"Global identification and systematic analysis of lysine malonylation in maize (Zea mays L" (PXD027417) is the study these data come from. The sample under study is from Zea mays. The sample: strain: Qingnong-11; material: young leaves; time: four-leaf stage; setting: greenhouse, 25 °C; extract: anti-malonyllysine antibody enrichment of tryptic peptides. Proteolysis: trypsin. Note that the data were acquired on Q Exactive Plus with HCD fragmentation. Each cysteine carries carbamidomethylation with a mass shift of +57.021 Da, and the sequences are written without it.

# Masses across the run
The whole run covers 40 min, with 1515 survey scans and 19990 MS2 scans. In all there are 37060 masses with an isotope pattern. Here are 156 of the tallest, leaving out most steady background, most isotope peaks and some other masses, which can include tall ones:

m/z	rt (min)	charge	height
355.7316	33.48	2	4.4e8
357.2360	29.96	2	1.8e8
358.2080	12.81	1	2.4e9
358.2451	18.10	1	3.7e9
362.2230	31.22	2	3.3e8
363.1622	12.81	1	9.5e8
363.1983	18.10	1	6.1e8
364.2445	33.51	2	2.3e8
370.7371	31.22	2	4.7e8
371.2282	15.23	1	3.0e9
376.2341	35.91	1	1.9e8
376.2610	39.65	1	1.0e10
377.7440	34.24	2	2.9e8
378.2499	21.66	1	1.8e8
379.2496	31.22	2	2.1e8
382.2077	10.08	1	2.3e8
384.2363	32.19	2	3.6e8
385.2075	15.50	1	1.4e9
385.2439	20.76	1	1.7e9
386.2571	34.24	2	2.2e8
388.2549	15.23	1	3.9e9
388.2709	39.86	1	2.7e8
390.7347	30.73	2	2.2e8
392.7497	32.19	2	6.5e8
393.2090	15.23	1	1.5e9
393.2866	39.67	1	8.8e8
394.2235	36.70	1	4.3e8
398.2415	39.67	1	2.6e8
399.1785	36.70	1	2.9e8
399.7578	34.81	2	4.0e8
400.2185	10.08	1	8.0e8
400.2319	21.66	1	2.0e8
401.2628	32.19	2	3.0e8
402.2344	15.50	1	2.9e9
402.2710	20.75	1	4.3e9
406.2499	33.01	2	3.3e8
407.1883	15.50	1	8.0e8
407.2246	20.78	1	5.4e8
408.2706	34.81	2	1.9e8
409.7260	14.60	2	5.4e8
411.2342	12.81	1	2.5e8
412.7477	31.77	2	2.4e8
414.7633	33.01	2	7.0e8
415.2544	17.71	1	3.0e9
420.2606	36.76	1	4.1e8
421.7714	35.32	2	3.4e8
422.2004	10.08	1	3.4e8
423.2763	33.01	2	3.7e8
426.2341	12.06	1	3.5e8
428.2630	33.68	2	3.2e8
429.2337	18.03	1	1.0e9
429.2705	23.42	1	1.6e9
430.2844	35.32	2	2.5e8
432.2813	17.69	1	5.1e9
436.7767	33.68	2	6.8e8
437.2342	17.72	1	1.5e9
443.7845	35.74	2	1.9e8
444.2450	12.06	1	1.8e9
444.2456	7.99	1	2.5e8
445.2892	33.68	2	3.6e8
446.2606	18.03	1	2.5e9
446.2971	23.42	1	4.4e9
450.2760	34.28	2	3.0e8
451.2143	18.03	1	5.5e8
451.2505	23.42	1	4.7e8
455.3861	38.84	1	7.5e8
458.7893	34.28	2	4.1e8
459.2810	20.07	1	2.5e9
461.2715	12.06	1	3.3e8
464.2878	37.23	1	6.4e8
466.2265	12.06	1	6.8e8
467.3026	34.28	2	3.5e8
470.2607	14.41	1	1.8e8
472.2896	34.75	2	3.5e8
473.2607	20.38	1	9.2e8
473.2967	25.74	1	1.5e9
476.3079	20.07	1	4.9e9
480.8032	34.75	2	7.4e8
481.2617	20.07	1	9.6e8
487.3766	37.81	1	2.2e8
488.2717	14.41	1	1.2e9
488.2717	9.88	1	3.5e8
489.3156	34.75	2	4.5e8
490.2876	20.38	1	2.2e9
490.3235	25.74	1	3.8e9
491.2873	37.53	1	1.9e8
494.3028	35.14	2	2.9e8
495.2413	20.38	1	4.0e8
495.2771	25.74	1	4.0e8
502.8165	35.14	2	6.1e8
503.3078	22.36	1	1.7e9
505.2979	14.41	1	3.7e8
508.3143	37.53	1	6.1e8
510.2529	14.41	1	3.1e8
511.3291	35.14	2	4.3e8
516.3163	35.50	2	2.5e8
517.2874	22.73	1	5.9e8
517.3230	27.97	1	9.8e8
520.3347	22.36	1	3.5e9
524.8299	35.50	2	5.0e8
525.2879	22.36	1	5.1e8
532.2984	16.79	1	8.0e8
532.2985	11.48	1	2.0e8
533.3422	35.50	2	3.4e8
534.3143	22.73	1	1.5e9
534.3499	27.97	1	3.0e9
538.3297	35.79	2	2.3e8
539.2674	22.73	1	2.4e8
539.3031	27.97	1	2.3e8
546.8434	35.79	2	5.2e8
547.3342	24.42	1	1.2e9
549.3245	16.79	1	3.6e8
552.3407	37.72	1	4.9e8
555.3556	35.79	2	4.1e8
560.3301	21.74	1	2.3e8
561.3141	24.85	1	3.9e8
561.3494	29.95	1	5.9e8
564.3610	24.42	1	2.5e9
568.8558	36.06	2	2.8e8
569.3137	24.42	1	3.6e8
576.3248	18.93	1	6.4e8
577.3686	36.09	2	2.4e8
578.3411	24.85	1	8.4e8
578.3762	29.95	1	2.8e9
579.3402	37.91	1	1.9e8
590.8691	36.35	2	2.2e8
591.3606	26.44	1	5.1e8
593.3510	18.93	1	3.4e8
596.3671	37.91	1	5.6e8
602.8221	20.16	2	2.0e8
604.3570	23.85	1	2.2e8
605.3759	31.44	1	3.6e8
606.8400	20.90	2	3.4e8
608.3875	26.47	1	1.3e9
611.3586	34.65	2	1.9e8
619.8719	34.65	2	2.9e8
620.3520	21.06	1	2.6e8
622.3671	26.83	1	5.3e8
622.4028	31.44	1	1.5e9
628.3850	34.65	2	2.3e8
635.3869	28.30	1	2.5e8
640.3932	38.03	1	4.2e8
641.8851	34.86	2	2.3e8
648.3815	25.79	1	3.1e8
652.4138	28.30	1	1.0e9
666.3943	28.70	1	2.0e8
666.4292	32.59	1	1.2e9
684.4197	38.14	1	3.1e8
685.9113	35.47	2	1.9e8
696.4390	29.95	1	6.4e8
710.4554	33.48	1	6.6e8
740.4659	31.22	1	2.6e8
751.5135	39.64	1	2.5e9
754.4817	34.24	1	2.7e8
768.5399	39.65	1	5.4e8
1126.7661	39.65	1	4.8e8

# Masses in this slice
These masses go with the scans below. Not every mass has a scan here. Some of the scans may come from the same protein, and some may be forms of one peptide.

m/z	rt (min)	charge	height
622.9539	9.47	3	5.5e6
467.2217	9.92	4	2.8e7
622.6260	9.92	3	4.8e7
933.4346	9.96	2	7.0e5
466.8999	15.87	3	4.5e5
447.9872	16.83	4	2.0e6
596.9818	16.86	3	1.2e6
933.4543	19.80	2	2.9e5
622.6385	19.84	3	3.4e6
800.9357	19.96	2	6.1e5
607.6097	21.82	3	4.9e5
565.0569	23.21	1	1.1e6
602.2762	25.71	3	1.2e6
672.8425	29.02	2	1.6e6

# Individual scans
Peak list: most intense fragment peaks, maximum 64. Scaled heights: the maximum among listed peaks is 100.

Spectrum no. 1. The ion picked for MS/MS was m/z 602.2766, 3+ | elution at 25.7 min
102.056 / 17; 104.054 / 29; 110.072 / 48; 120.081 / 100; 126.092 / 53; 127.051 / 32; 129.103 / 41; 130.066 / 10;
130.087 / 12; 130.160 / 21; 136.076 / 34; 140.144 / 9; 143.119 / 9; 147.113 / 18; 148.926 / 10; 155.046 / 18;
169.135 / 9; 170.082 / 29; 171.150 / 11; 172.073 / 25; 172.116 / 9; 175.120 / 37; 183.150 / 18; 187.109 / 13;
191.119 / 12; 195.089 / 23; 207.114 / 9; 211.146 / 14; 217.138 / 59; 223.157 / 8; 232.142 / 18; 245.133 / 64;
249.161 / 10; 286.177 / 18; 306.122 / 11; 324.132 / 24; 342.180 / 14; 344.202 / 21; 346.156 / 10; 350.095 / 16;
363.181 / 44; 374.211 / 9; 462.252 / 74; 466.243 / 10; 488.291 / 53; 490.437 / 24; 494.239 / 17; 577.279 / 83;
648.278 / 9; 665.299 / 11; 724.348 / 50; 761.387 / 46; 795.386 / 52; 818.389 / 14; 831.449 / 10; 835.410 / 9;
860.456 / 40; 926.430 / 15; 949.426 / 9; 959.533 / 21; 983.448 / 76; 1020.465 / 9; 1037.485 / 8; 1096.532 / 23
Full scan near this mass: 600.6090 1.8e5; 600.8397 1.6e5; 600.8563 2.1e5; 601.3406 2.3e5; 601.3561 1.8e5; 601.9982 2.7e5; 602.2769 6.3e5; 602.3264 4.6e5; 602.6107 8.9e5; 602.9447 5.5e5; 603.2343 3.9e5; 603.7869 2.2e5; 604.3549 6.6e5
What each peak is: 102.06 imm. E; 104.05 imm. M; 110.07 imm. H; 120.08 imm. F; 155.05 b2-NH3; 172.07 b2; 175.12 y1; 195.09 internal-GH; 232.14 y2; 306.12 internal-EGH-H2O; 324.13 internal-EGH; 346.16 y3-NH3; 363.18 y3; 462.25 y4; 577.28 y5; 724.35 y6; 795.39 y7; 926.43 y8; 983.45 y9; 1096.53 y10
Leading candidate: GNK(mal)EGHIGMAFDVMGR
Confidence in the match: 0.99
Other contenders: nothing close
Source protein: 4-hydroxy-7-methoxy-3-oxo-3,4-dihydro-2H-1,4-benzoxazin-2-yl glucosidebeta-D-glucosidase (Zm00014a_024127, A0A3L6FCR6)

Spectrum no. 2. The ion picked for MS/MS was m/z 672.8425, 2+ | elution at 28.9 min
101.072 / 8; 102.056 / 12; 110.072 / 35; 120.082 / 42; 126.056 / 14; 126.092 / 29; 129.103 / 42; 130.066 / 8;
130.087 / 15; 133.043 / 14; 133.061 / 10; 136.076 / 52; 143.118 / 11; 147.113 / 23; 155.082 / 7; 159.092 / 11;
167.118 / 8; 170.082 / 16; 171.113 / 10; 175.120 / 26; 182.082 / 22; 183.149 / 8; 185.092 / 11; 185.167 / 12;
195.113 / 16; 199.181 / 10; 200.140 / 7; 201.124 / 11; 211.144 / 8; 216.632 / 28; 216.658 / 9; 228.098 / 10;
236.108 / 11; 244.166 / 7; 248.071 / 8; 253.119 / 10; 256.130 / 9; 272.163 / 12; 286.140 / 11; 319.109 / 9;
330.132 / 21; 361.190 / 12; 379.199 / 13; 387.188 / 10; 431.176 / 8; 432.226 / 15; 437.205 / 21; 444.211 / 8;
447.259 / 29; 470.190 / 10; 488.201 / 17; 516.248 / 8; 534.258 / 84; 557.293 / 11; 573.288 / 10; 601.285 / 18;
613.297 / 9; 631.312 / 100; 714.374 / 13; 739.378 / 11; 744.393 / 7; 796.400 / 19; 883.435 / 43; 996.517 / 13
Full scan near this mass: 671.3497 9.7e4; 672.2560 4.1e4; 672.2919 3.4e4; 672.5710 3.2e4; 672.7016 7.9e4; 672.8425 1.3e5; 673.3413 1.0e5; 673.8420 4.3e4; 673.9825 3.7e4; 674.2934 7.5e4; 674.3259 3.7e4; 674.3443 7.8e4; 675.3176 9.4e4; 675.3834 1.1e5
What each peak is: 136.08 imm. Y; 182.08 y1; 253.12 y2; 256.13 internal-PSA; 272.16 internal-TGI; 330.13 b2; 379.20 internal-PPPS; 431.18 b3; 437.21 y4; 470.19 b4-H2O; 488.20 b4; 516.25 y5-H2O; 534.26 y5; 573.29 a5; 601.29 b5; 613.30 y6-H2O; 631.31 y6; 714.37 b6; 744.39 y7
Leading candidate: DK(mal)TGIIPPPSAY
Confidence in the match: 0.99
Other contenders: nothing close
Source protein: 4-hydroxy-7-methoxy-3-oxo-3,4-dihydro-2H-1,4-benzoxazin-2-yl glucosidebeta-D-glucosidase (Zm00014a_024127, A0A3L6FCR6)

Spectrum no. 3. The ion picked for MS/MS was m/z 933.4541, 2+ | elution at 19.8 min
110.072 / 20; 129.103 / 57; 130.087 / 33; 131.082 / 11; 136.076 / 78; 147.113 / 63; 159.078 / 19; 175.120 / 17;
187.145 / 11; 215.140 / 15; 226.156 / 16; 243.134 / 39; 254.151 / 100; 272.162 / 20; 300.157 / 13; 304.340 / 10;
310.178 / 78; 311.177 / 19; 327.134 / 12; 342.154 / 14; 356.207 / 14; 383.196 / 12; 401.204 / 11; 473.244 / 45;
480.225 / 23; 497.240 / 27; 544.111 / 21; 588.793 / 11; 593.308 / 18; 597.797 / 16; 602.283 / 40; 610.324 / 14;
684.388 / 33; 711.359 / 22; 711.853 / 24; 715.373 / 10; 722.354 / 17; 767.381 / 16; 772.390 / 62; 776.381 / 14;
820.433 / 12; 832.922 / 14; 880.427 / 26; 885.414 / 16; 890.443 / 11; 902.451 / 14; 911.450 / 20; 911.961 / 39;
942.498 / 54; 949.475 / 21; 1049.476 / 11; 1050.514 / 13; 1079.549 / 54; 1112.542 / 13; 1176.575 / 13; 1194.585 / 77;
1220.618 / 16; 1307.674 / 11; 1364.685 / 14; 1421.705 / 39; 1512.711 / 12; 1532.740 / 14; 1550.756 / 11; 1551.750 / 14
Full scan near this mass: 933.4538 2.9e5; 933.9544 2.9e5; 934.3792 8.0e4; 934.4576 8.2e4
What each peak is: 110.07 imm. H; 129.10 y1-H2O; 130.09 y1-NH3; 131.08 a2; 136.08 imm. Y; 147.11 y1; 159.08 b2; 187.15 internal-TL-CO; 215.14 internal-TL; 243.13 internal-LE; 254.15 b3-H2O; 272.16 b3; 300.16 internal-LEG; 310.18 y2; 311.18 y2 13C; 327.13 internal-YY; 383.20 b4-H2O; 401.20 b4; 473.24 y3; 497.24 b6-H2O; 602.28 y4; 610.32 b7-H2O; 715.37 y5; 772.39 y6; 880.43 b9
Leading candidate: GTLEGGIN(deam)HK(mal)GIEYYK
Confidence in the match: 0.90
Other contenders: nothing close
Source protein: 4-hydroxy-7-methoxy-3-oxo-3,4-dihydro-2H-1,4-benzoxazin-2-yl glucosidebeta-D-glucosidase (Zm00014a_024127, A0A3L6FCR6)

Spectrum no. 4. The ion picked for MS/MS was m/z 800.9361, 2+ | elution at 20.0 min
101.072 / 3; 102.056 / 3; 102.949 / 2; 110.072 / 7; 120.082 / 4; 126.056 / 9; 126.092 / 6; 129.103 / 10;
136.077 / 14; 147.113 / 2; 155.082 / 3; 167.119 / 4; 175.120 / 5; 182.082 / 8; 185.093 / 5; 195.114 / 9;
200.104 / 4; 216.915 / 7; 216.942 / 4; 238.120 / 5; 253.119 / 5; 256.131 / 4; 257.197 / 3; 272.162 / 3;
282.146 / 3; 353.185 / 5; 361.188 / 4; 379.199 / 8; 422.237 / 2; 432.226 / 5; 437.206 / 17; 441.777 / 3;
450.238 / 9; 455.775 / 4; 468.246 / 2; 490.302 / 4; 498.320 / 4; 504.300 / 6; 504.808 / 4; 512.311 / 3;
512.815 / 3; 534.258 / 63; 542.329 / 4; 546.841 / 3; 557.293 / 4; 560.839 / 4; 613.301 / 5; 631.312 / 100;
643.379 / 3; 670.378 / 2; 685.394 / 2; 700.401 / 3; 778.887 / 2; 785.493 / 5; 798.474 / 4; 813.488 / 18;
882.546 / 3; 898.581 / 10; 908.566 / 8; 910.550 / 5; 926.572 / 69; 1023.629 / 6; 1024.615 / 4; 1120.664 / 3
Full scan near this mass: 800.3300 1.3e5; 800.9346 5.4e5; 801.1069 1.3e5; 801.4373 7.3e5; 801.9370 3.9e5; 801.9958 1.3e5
Relative to scan 2, this peptide measures about 256.19 Da heavier. The peaks in common include scan 2's y1, y2, y4, y5 and y6.
What each peak is: 136.08 imm. Y; 182.08 y1; 238.12 internal-PSA-H2O; 253.12 y2; 256.13 internal-PSA; 257.20 b2; 272.16 internal-TGI; 282.15 internal-PPS; 353.19 internal-PPSA; 379.20 internal-PPPS; 437.21 y4; 450.24 internal-PPPSA; 534.26 y5; 613.30 y6-H2O; 631.31 y6
Leading candidate: KKDK(mal)TGIIPPPSAY
Confidence in the match: 0.75
Other contenders: K(mal)KDKTGIIPPPSAY (prob. 0.10); KK(mal)DKTGIIPPPSAY (prob. 0.05)
Source protein: 4-hydroxy-7-methoxy-3-oxo-3,4-dihydro-2H-1,4-benzoxazin-2-yl glucosidebeta-D-glucosidase (Zm00014a_024127, A0A3L6FCR6)

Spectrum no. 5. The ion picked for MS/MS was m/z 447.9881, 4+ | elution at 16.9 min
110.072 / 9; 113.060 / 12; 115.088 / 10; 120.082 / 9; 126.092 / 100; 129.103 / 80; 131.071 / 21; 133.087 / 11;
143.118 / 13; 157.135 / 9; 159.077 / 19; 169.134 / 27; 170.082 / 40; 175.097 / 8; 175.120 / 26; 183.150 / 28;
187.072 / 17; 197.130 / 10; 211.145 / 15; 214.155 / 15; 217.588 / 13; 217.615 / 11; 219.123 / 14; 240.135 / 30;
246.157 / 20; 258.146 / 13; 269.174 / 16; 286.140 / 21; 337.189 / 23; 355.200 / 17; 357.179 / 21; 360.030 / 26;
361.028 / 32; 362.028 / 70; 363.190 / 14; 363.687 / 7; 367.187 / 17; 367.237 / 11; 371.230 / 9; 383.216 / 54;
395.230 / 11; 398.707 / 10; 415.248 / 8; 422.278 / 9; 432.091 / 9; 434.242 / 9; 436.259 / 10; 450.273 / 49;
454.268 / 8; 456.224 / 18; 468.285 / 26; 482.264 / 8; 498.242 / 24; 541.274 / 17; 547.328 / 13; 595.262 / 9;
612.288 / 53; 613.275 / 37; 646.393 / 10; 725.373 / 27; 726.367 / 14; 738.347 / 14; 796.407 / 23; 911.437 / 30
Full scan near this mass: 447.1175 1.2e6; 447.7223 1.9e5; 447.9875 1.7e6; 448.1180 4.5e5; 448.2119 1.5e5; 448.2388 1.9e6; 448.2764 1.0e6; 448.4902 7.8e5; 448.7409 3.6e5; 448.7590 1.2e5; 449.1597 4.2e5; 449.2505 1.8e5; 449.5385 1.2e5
What each peak is: 110.07 imm. H; 175.12 y1; 240.14 b2-H2O; 246.16 y2; 258.15 b2; 337.19 b3-H2O; 355.20 b3; 363.19 y6++; 363.69 y6++ 13C; 383.22 y3; 398.71 y7++; 450.27 b4-H2O; 456.22 y8++; 468.29 b4; 498.24 y4; 547.33 b5-H2O; 595.26 y5-NH3; 612.29 y5; 646.39 b6-H2O; 725.37 y6; 726.37 y6 13C; 796.41 y7; 911.44 y8
Leading candidate: EKPLPVK(mal)DALNDHAR
Confidence in the match: 0.99
Other contenders: nothing close
Source protein: 4-hydroxy-7-methoxy-3-oxo-3,4-dihydro-2H-1,4-benzoxazin-2-yl glucosidebeta-D-glucosidase (Zm00014a_024127, A0A3L6FCR6)

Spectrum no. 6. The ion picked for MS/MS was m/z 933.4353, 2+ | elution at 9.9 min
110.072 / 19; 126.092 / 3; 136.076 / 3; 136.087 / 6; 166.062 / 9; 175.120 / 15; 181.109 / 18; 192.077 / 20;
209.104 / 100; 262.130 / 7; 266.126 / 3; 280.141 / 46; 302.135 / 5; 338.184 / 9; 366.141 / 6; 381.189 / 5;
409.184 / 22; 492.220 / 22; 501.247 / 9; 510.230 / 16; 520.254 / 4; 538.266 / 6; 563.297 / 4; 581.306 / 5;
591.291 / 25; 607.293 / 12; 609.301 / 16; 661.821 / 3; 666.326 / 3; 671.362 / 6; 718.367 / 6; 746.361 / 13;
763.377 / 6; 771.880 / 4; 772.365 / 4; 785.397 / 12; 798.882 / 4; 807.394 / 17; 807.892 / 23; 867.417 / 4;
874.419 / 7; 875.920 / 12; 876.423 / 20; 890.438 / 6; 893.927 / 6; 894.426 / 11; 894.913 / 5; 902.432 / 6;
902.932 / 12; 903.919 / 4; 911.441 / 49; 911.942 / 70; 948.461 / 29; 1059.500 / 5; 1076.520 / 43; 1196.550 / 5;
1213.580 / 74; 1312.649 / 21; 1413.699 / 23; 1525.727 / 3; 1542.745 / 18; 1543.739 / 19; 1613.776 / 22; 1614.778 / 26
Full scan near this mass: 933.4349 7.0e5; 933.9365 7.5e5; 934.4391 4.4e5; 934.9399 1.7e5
What each peak is: 110.07 imm. H; 136.08 imm. Y; 175.12 y1; 181.11 a2; 209.10 b2; 262.13 b3-H2O; 280.14 b3; 302.14 internal-AET; 338.18 y2; 381.19 a4; 409.18 b4; 492.22 b5-H2O; 501.25 y3; 510.23 b5; 581.31 a6; 591.29 b6-H2O; 609.30 b6; 718.37 a7; 746.36 b7; 874.42 b8
Leading candidate: AHAETVHQYNK(mal)YYR
Confidence in the match: 0.99
Other contenders: nothing close
Source protein: 4-hydroxy-7-methoxy-3-oxo-3,4-dihydro-2H-1,4-benzoxazin-2-yl glucosidebeta-D-glucosidase (Zm00014a_024127, A0A3L6FCR6)

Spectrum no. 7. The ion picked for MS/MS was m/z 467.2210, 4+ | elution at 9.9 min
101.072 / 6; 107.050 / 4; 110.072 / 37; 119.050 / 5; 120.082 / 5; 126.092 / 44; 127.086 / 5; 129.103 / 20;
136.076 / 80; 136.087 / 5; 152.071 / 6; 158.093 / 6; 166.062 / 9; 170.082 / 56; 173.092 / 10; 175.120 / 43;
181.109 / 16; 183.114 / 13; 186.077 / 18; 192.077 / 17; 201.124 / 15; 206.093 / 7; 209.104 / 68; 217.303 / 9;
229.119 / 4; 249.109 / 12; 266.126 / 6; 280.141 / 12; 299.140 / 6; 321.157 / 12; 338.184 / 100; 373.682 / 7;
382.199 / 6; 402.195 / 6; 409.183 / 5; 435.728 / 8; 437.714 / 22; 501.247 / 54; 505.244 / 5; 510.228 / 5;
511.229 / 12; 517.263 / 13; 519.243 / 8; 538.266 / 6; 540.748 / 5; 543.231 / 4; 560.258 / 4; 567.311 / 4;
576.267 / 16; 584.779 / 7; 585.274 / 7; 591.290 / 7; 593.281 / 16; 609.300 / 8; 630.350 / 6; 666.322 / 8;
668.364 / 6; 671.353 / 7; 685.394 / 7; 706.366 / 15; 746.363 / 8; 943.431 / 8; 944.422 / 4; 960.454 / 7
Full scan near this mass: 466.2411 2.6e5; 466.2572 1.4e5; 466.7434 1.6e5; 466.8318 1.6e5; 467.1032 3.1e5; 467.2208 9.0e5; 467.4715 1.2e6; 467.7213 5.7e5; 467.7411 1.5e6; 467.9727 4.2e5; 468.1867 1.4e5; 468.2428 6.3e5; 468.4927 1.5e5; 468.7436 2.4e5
Same neutral mass as scan 6, at another charge and at about the same time. Recurring here: that scan's b3, b4, b5, b6, b7, y1, y2 and y3.
What each peak is: 101.07 imm. Q; 110.07 imm. H; 136.08 imm. Y; 158.09 y1-NH3; 175.12 y1; 181.11 a2; 183.11 internal-TV-H2O; 201.12 internal-TV; 209.10 b2; 266.13 internal-HQ; 280.14 b3; 321.16 y2-NH3; 338.18 y2; 373.68 b7++; 409.18 b4; 437.71 b8++; 501.25 y3; 510.23 b5; 519.24 b9++; 543.23 internal-HQYN; 576.27 b10++; 591.29 b6-H2O; 609.30 b6; 746.36 b7
Leading candidate: AHAETVHQYNK(mal)YYR
Confidence in the match: 0.99
Other contenders: nothing close
Source protein: 4-hydroxy-7-methoxy-3-oxo-3,4-dihydro-2H-1,4-benzoxazin-2-yl glucosidebeta-D-glucosidase (Zm00014a_024127, A0A3L6FCR6)

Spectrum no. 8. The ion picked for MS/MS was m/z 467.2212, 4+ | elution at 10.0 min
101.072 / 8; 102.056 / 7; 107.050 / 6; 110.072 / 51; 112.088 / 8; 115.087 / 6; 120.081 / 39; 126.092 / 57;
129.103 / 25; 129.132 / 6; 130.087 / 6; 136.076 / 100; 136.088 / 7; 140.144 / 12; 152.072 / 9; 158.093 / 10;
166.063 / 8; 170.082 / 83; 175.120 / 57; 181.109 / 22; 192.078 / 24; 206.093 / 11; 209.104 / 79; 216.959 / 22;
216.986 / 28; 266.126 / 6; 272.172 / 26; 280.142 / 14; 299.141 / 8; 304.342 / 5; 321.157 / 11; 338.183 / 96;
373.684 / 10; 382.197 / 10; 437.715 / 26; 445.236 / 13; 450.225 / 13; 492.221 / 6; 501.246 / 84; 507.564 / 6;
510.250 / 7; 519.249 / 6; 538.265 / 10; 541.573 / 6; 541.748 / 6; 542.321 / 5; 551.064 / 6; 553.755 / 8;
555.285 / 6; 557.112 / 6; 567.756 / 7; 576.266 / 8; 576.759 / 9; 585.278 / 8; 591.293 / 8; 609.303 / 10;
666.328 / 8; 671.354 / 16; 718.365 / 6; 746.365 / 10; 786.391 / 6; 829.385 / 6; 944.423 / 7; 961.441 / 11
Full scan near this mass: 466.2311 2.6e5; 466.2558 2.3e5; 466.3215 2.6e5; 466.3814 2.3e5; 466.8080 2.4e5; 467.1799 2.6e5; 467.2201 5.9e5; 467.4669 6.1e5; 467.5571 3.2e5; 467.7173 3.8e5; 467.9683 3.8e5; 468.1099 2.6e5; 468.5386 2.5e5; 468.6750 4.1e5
The same neutral mass as scan 6, in a different charge state and at about the same time. Recurring here: scan 6's b2, b3, b6, b7, y1, y2 and y3.
What each peak is: 101.07 imm. Q; 102.06 imm. E; 110.07 imm. H; 112.09 imm. R-NH3; 136.08 imm. Y; 158.09 y1-NH3; 175.12 y1; 181.11 a2; 209.10 b2; 266.13 internal-HQ; 280.14 b3; 321.16 y2-NH3; 338.18 y2; 373.68 b7++; 437.72 b8++; 492.22 b5-H2O; 501.25 y3; 519.25 b9++; 567.76 b10-NH3++; 576.27 b10++; 576.76 b10++ 13C; 591.29 b6-H2O; 609.30 b6; 718.37 a7; 746.37 b7; 829.39 y5
Leading candidate: AHAETVHQYNK(mal)YYR
Confidence in the match: 0.99
Other contenders: nothing close
Source protein: 4-hydroxy-7-methoxy-3-oxo-3,4-dihydro-2H-1,4-benzoxazin-2-yl glucosidebeta-D-glucosidase (Zm00014a_024127, A0A3L6FCR6)

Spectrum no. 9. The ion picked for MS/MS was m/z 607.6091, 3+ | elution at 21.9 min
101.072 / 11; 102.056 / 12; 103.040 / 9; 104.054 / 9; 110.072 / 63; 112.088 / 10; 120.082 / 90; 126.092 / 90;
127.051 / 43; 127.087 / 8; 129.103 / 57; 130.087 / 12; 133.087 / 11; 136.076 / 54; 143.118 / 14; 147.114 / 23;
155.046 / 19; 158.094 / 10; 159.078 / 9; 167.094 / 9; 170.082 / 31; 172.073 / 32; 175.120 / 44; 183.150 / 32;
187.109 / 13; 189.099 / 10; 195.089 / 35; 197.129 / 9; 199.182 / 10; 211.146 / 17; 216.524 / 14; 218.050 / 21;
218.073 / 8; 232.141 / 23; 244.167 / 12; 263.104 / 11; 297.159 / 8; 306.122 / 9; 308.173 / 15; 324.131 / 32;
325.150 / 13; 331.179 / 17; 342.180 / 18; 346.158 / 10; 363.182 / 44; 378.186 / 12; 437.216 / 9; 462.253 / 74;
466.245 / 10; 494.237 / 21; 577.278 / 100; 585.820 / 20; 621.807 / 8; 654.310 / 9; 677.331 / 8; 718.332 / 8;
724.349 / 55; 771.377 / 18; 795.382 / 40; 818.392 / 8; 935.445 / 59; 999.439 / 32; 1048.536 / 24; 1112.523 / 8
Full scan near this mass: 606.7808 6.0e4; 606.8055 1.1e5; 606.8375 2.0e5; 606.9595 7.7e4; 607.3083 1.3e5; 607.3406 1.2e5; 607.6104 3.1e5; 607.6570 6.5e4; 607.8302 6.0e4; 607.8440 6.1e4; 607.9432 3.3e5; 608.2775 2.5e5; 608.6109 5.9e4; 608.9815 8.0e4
Compared with scan 1, this peptide measures about 16.00 Da heavier. Shared peaks include that scan's b2, y1, y2, y3, y4, y5, y6 and y7. Shifted by that mass: scan 1's y9 to 999.44, y10 to 1112.52.
What each peak is: 102.06 imm. E; 104.05 imm. M; 110.07 imm. H; 112.09 imm. R-NH3; 120.08 imm. F; 155.05 b2-NH3; 158.09 y1-NH3; 167.09 internal-GH-CO; 172.07 b2; 175.12 y1; 195.09 internal-GH; 232.14 y2; 263.10 internal-FD; 306.12 internal-EGH-H2O; 308.17 internal-GHI; 324.13 internal-EGH; 346.16 y3-NH3; 363.18 y3; 437.22 internal-EGHI; 462.25 y4; 577.28 y5; 718.33 y13++; 724.35 y6; 795.38 y7; 935.45 y9-CH4SO; 999.44 y9; 1048.54 y10-CH4SO; 1112.52 y10
Leading candidate: GNK(mal)EGHIGM(ox)AFDVMGR
Confidence in the match: 0.99
Other contenders: nothing close
Source protein: 4-hydroxy-7-methoxy-3-oxo-3,4-dihydro-2H-1,4-benzoxazin-2-yl glucosidebeta-D-glucosidase (Zm00014a_024127, A0A3L6FCR6)

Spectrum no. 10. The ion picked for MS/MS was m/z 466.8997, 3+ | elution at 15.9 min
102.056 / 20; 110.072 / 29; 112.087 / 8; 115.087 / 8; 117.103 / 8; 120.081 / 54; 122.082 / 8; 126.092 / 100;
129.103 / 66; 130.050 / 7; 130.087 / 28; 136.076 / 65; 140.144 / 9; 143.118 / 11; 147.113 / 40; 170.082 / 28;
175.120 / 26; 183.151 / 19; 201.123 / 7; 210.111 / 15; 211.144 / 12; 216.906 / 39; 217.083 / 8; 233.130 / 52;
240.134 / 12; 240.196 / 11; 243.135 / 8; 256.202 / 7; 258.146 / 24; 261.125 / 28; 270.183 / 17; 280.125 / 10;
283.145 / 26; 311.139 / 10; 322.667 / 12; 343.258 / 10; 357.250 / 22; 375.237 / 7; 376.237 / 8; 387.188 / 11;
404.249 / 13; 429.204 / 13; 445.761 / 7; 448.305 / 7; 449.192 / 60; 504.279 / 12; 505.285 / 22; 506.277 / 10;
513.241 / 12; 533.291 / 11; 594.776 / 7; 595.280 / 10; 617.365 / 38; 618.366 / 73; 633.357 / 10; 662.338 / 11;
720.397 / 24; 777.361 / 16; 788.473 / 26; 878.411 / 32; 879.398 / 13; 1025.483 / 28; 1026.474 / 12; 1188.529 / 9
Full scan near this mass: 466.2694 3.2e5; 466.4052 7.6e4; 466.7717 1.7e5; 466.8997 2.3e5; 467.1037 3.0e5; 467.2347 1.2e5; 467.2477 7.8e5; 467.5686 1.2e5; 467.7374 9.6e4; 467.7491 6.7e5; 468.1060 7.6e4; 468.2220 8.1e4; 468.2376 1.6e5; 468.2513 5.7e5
What each peak is: 102.06 imm. E; 120.08 imm. F; 129.10 y1-H2O; 130.09 y1-NH3; 136.08 imm. Y; 147.11 y1; 183.15 a2; 211.14 b2; 258.15 y2-H2O; 322.67 y5-H2O++; 387.19 internal-EEK; 404.25 y3; 429.20 y10+++; 513.24 y8++; 533.29 y4; 594.78 y9++; 595.28 y9++ 13C; 662.34 y5; 777.36 y6; 878.41 y7; 1025.48 y8; 1026.47 y8 13C; 1188.53 y9
Leading candidate: LPYFTDEEKEK
Confidence in the match: 0.99
Other contenders: nothing close
Source protein: 4-hydroxy-7-methoxy-3-oxo-3,4-dihydro-2H-1,4-benzoxazin-2-yl glucosidebeta-D-glucosidase (Zm00014a_024127, A0A3L6FCR6)

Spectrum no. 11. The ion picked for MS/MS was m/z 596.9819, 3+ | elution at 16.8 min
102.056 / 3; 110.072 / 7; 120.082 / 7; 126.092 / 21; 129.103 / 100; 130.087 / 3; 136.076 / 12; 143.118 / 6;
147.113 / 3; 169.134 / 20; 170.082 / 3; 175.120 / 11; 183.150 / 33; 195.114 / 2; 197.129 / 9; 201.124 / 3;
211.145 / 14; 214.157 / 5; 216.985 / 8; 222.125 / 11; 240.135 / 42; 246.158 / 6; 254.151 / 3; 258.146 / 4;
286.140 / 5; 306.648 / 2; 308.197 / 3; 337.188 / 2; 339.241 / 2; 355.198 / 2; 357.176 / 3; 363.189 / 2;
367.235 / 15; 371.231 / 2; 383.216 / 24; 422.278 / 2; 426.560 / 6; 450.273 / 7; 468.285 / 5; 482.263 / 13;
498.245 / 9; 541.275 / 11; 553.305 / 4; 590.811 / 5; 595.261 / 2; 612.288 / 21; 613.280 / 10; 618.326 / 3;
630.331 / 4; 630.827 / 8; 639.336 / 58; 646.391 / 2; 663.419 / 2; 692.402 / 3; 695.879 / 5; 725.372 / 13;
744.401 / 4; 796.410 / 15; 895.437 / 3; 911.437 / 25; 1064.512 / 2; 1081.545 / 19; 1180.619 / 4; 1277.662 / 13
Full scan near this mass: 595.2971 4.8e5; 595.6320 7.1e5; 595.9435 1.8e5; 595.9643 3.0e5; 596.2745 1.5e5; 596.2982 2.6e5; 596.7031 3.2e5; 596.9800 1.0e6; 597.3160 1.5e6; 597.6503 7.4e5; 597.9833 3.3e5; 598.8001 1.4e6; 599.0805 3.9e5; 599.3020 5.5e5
The same neutral mass as scan 5, at another charge and at about the same time. The peaks in common include scan 5's y2, y3, y4, y5, y6, y6++, y7 and y8.
What each peak is: 102.06 a1; 110.07 imm. H; 175.12 y1; 240.14 b2-H2O; 246.16 y2; 258.15 b2; 306.65 y5++; 308.20 internal-PLP; 337.19 b3-H2O; 339.24 internal-KPL; 355.20 b3; 363.19 y6++; 383.22 y3; 450.27 b4-H2O; 468.29 b4; 498.25 y4; 595.26 y5-NH3; 612.29 y5; 646.39 b6-H2O; 725.37 y6; 796.41 y7; 911.44 y8
Leading candidate: EKPLPVK(mal)DALNDHAR
Confidence in the match: 0.99
Other contenders: nothing close
Source protein: 4-hydroxy-7-methoxy-3-oxo-3,4-dihydro-2H-1,4-benzoxazin-2-yl glucosidebeta-D-glucosidase (Zm00014a_024127, A0A3L6FCR6)

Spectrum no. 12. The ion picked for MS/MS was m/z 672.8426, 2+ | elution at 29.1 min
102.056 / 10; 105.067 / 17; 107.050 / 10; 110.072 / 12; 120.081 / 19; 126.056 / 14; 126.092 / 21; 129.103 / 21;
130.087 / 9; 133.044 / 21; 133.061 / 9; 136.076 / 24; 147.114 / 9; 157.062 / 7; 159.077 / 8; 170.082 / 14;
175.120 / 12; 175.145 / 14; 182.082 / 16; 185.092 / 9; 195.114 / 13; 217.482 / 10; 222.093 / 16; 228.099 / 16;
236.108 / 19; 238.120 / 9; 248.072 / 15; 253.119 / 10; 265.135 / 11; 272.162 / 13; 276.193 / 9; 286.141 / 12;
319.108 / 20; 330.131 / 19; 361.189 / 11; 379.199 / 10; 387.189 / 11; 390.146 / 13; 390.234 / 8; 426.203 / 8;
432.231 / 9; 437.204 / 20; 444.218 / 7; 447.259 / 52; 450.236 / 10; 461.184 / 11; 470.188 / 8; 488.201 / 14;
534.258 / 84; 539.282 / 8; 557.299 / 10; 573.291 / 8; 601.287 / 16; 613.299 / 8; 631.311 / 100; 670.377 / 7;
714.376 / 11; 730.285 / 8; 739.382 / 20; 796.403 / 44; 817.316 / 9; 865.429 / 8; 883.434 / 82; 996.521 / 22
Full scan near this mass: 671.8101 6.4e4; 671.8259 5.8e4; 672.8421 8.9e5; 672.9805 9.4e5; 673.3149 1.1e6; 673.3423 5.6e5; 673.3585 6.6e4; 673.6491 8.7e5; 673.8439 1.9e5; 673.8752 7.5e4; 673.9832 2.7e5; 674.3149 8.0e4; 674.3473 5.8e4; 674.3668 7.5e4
The same precursor as scan 2 and at about the same time. The peaks in common include that scan's b4, b5, b6, y1, y2, y4, y5 and y6.
What each peak is: 136.08 imm. Y; 182.08 y1; 253.12 y2; 272.16 internal-TGI; 330.13 b2; 379.20 internal-PPPS; 437.20 y4; 450.24 internal-PPPSA; 470.19 b4-H2O; 488.20 b4; 534.26 y5; 573.29 a5; 601.29 b5; 613.30 y6-H2O; 631.31 y6; 714.38 b6
Leading candidate: DK(mal)TGIIPPPSAY
Confidence in the match: 0.99
Other contenders: nothing close
Source protein: 4-hydroxy-7-methoxy-3-oxo-3,4-dihydro-2H-1,4-benzoxazin-2-yl glucosidebeta-D-glucosidase (Zm00014a_024127, A0A3L6FCR6)

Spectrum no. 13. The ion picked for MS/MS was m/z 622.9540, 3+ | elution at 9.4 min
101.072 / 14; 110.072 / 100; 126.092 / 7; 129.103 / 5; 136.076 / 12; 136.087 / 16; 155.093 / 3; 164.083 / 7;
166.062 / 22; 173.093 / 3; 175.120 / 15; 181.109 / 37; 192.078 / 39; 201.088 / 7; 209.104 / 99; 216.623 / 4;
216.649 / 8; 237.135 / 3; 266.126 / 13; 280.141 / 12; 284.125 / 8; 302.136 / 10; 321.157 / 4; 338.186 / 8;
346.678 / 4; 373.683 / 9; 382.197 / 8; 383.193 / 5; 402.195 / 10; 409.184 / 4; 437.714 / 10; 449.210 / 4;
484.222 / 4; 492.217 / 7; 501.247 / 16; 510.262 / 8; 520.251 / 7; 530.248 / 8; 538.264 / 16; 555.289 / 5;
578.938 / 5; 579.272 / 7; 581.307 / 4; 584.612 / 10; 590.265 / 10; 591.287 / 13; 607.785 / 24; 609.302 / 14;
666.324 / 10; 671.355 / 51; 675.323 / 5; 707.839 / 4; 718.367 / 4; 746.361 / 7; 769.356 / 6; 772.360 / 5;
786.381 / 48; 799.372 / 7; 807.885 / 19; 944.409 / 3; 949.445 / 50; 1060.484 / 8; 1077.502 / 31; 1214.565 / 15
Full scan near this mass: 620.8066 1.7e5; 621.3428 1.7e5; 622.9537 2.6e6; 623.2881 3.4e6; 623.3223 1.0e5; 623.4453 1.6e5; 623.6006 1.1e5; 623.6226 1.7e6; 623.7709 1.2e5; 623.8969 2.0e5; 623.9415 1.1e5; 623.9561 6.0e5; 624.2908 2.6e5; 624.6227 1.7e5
Compared with scan 6, the neutral mass is about 0.98 Da heavier. Recurring here: that scan's b2, b3, b4, b6, b7, y1, y2 and y3.
What each peak is: 101.07 imm. Q; 110.07 imm. H; 136.08 imm. Y; 175.12 y1; 181.11 a2; 209.10 b2; 280.14 b3; 284.13 internal-AET-H2O; 302.14 internal-AET; 321.16 y2-NH3; 338.19 y2; 373.68 b7++; 409.18 b4; 437.71 b8++; 484.22 y3-NH3; 492.22 b5-H2O; 501.25 y3; 581.31 a6; 591.29 b6-H2O; 609.30 b6; 718.37 a7; 746.36 b7
Leading candidate: AHAETVHQYN(deam)K(mal)YYR
Confidence in the match: 0.80
Other contenders: AHAETVHQYNK(mal)YYR with an M+1 precursor (prob. 0.05)
Source protein: 4-hydroxy-7-methoxy-3-oxo-3,4-dihydro-2H-1,4-benzoxazin-2-yl glucosidebeta-D-glucosidase (Zm00014a_024127, A0A3L6FCR6)

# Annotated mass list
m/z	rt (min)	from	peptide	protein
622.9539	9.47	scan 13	AHAETVHQYN(deam)K(mal)YYR (uncertain)	4-hydroxy-7-methoxy-3-oxo-3,4-dihydro-2H-1,4-benzoxazin-2-yl glucosidebeta-D-glucosidase (A0A3L6FCR6)
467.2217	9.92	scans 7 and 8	AHAETVHQYNK(mal)YYR	4-hydroxy-7-methoxy-3-oxo-3,4-dihydro-2H-1,4-benzoxazin-2-yl glucosidebeta-D-glucosidase (A0A3L6FCR6)
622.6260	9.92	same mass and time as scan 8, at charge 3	AHAETVHQYNK(mal)YYR	4-hydroxy-7-methoxy-3-oxo-3,4-dihydro-2H-1,4-benzoxazin-2-yl glucosidebeta-D-glucosidase (A0A3L6FCR6)
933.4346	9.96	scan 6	AHAETVHQYNK(mal)YYR	4-hydroxy-7-methoxy-3-oxo-3,4-dihydro-2H-1,4-benzoxazin-2-yl glucosidebeta-D-glucosidase (A0A3L6FCR6)
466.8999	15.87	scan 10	LPYFTDEEKEK	4-hydroxy-7-methoxy-3-oxo-3,4-dihydro-2H-1,4-benzoxazin-2-yl glucosidebeta-D-glucosidase (A0A3L6FCR6)
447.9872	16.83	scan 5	EKPLPVK(mal)DALNDHAR	4-hydroxy-7-methoxy-3-oxo-3,4-dihydro-2H-1,4-benzoxazin-2-yl glucosidebeta-D-glucosidase (A0A3L6FCR6)
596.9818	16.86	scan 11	EKPLPVK(mal)DALNDHAR	4-hydroxy-7-methoxy-3-oxo-3,4-dihydro-2H-1,4-benzoxazin-2-yl glucosidebeta-D-glucosidase (A0A3L6FCR6)
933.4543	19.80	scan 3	GTLEGGIN(deam)HK(mal)GIEYYK	4-hydroxy-7-methoxy-3-oxo-3,4-dihydro-2H-1,4-benzoxazin-2-yl glucosidebeta-D-glucosidase (A0A3L6FCR6)
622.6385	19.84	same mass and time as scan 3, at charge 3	GTLEGGIN(deam)HK(mal)GIEYYK	4-hydroxy-7-methoxy-3-oxo-3,4-dihydro-2H-1,4-benzoxazin-2-yl glucosidebeta-D-glucosidase (A0A3L6FCR6)
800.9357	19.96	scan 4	KKDK(mal)TGIIPPPSAY (site uncertain)	4-hydroxy-7-methoxy-3-oxo-3,4-dihydro-2H-1,4-benzoxazin-2-yl glucosidebeta-D-glucosidase (A0A3L6FCR6)
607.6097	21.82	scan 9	GNK(mal)EGHIGM(ox)AFDVMGR	4-hydroxy-7-methoxy-3-oxo-3,4-dihydro-2H-1,4-benzoxazin-2-yl glucosidebeta-D-glucosidase (A0A3L6FCR6)
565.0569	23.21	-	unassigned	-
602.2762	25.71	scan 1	GNK(mal)EGHIGMAFDVMGR	4-hydroxy-7-methoxy-3-oxo-3,4-dihydro-2H-1,4-benzoxazin-2-yl glucosidebeta-D-glucosidase (A0A3L6FCR6)
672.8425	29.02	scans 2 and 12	DK(mal)TGIIPPPSAY	4-hydroxy-7-methoxy-3-oxo-3,4-dihydro-2H-1,4-benzoxazin-2-yl glucosidebeta-D-glucosidase (A0A3L6FCR6)

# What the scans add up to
- Scans 1, 2, 3, 4, 5, 6, 7, 8, 9, 10, 11, 12 and 13: 7 peptides of 4-hydroxy-7-methoxy-3-oxo-3,4-dihydro-2H-1,4-benzoxazin-2-yl glucosidebeta-D-glucosidase (Zm00014a_024127, A0A3L6FCR6). These scans cover residues 158-173, 284-313, 358-368, 464-478 and 554-567 of its 567 residues.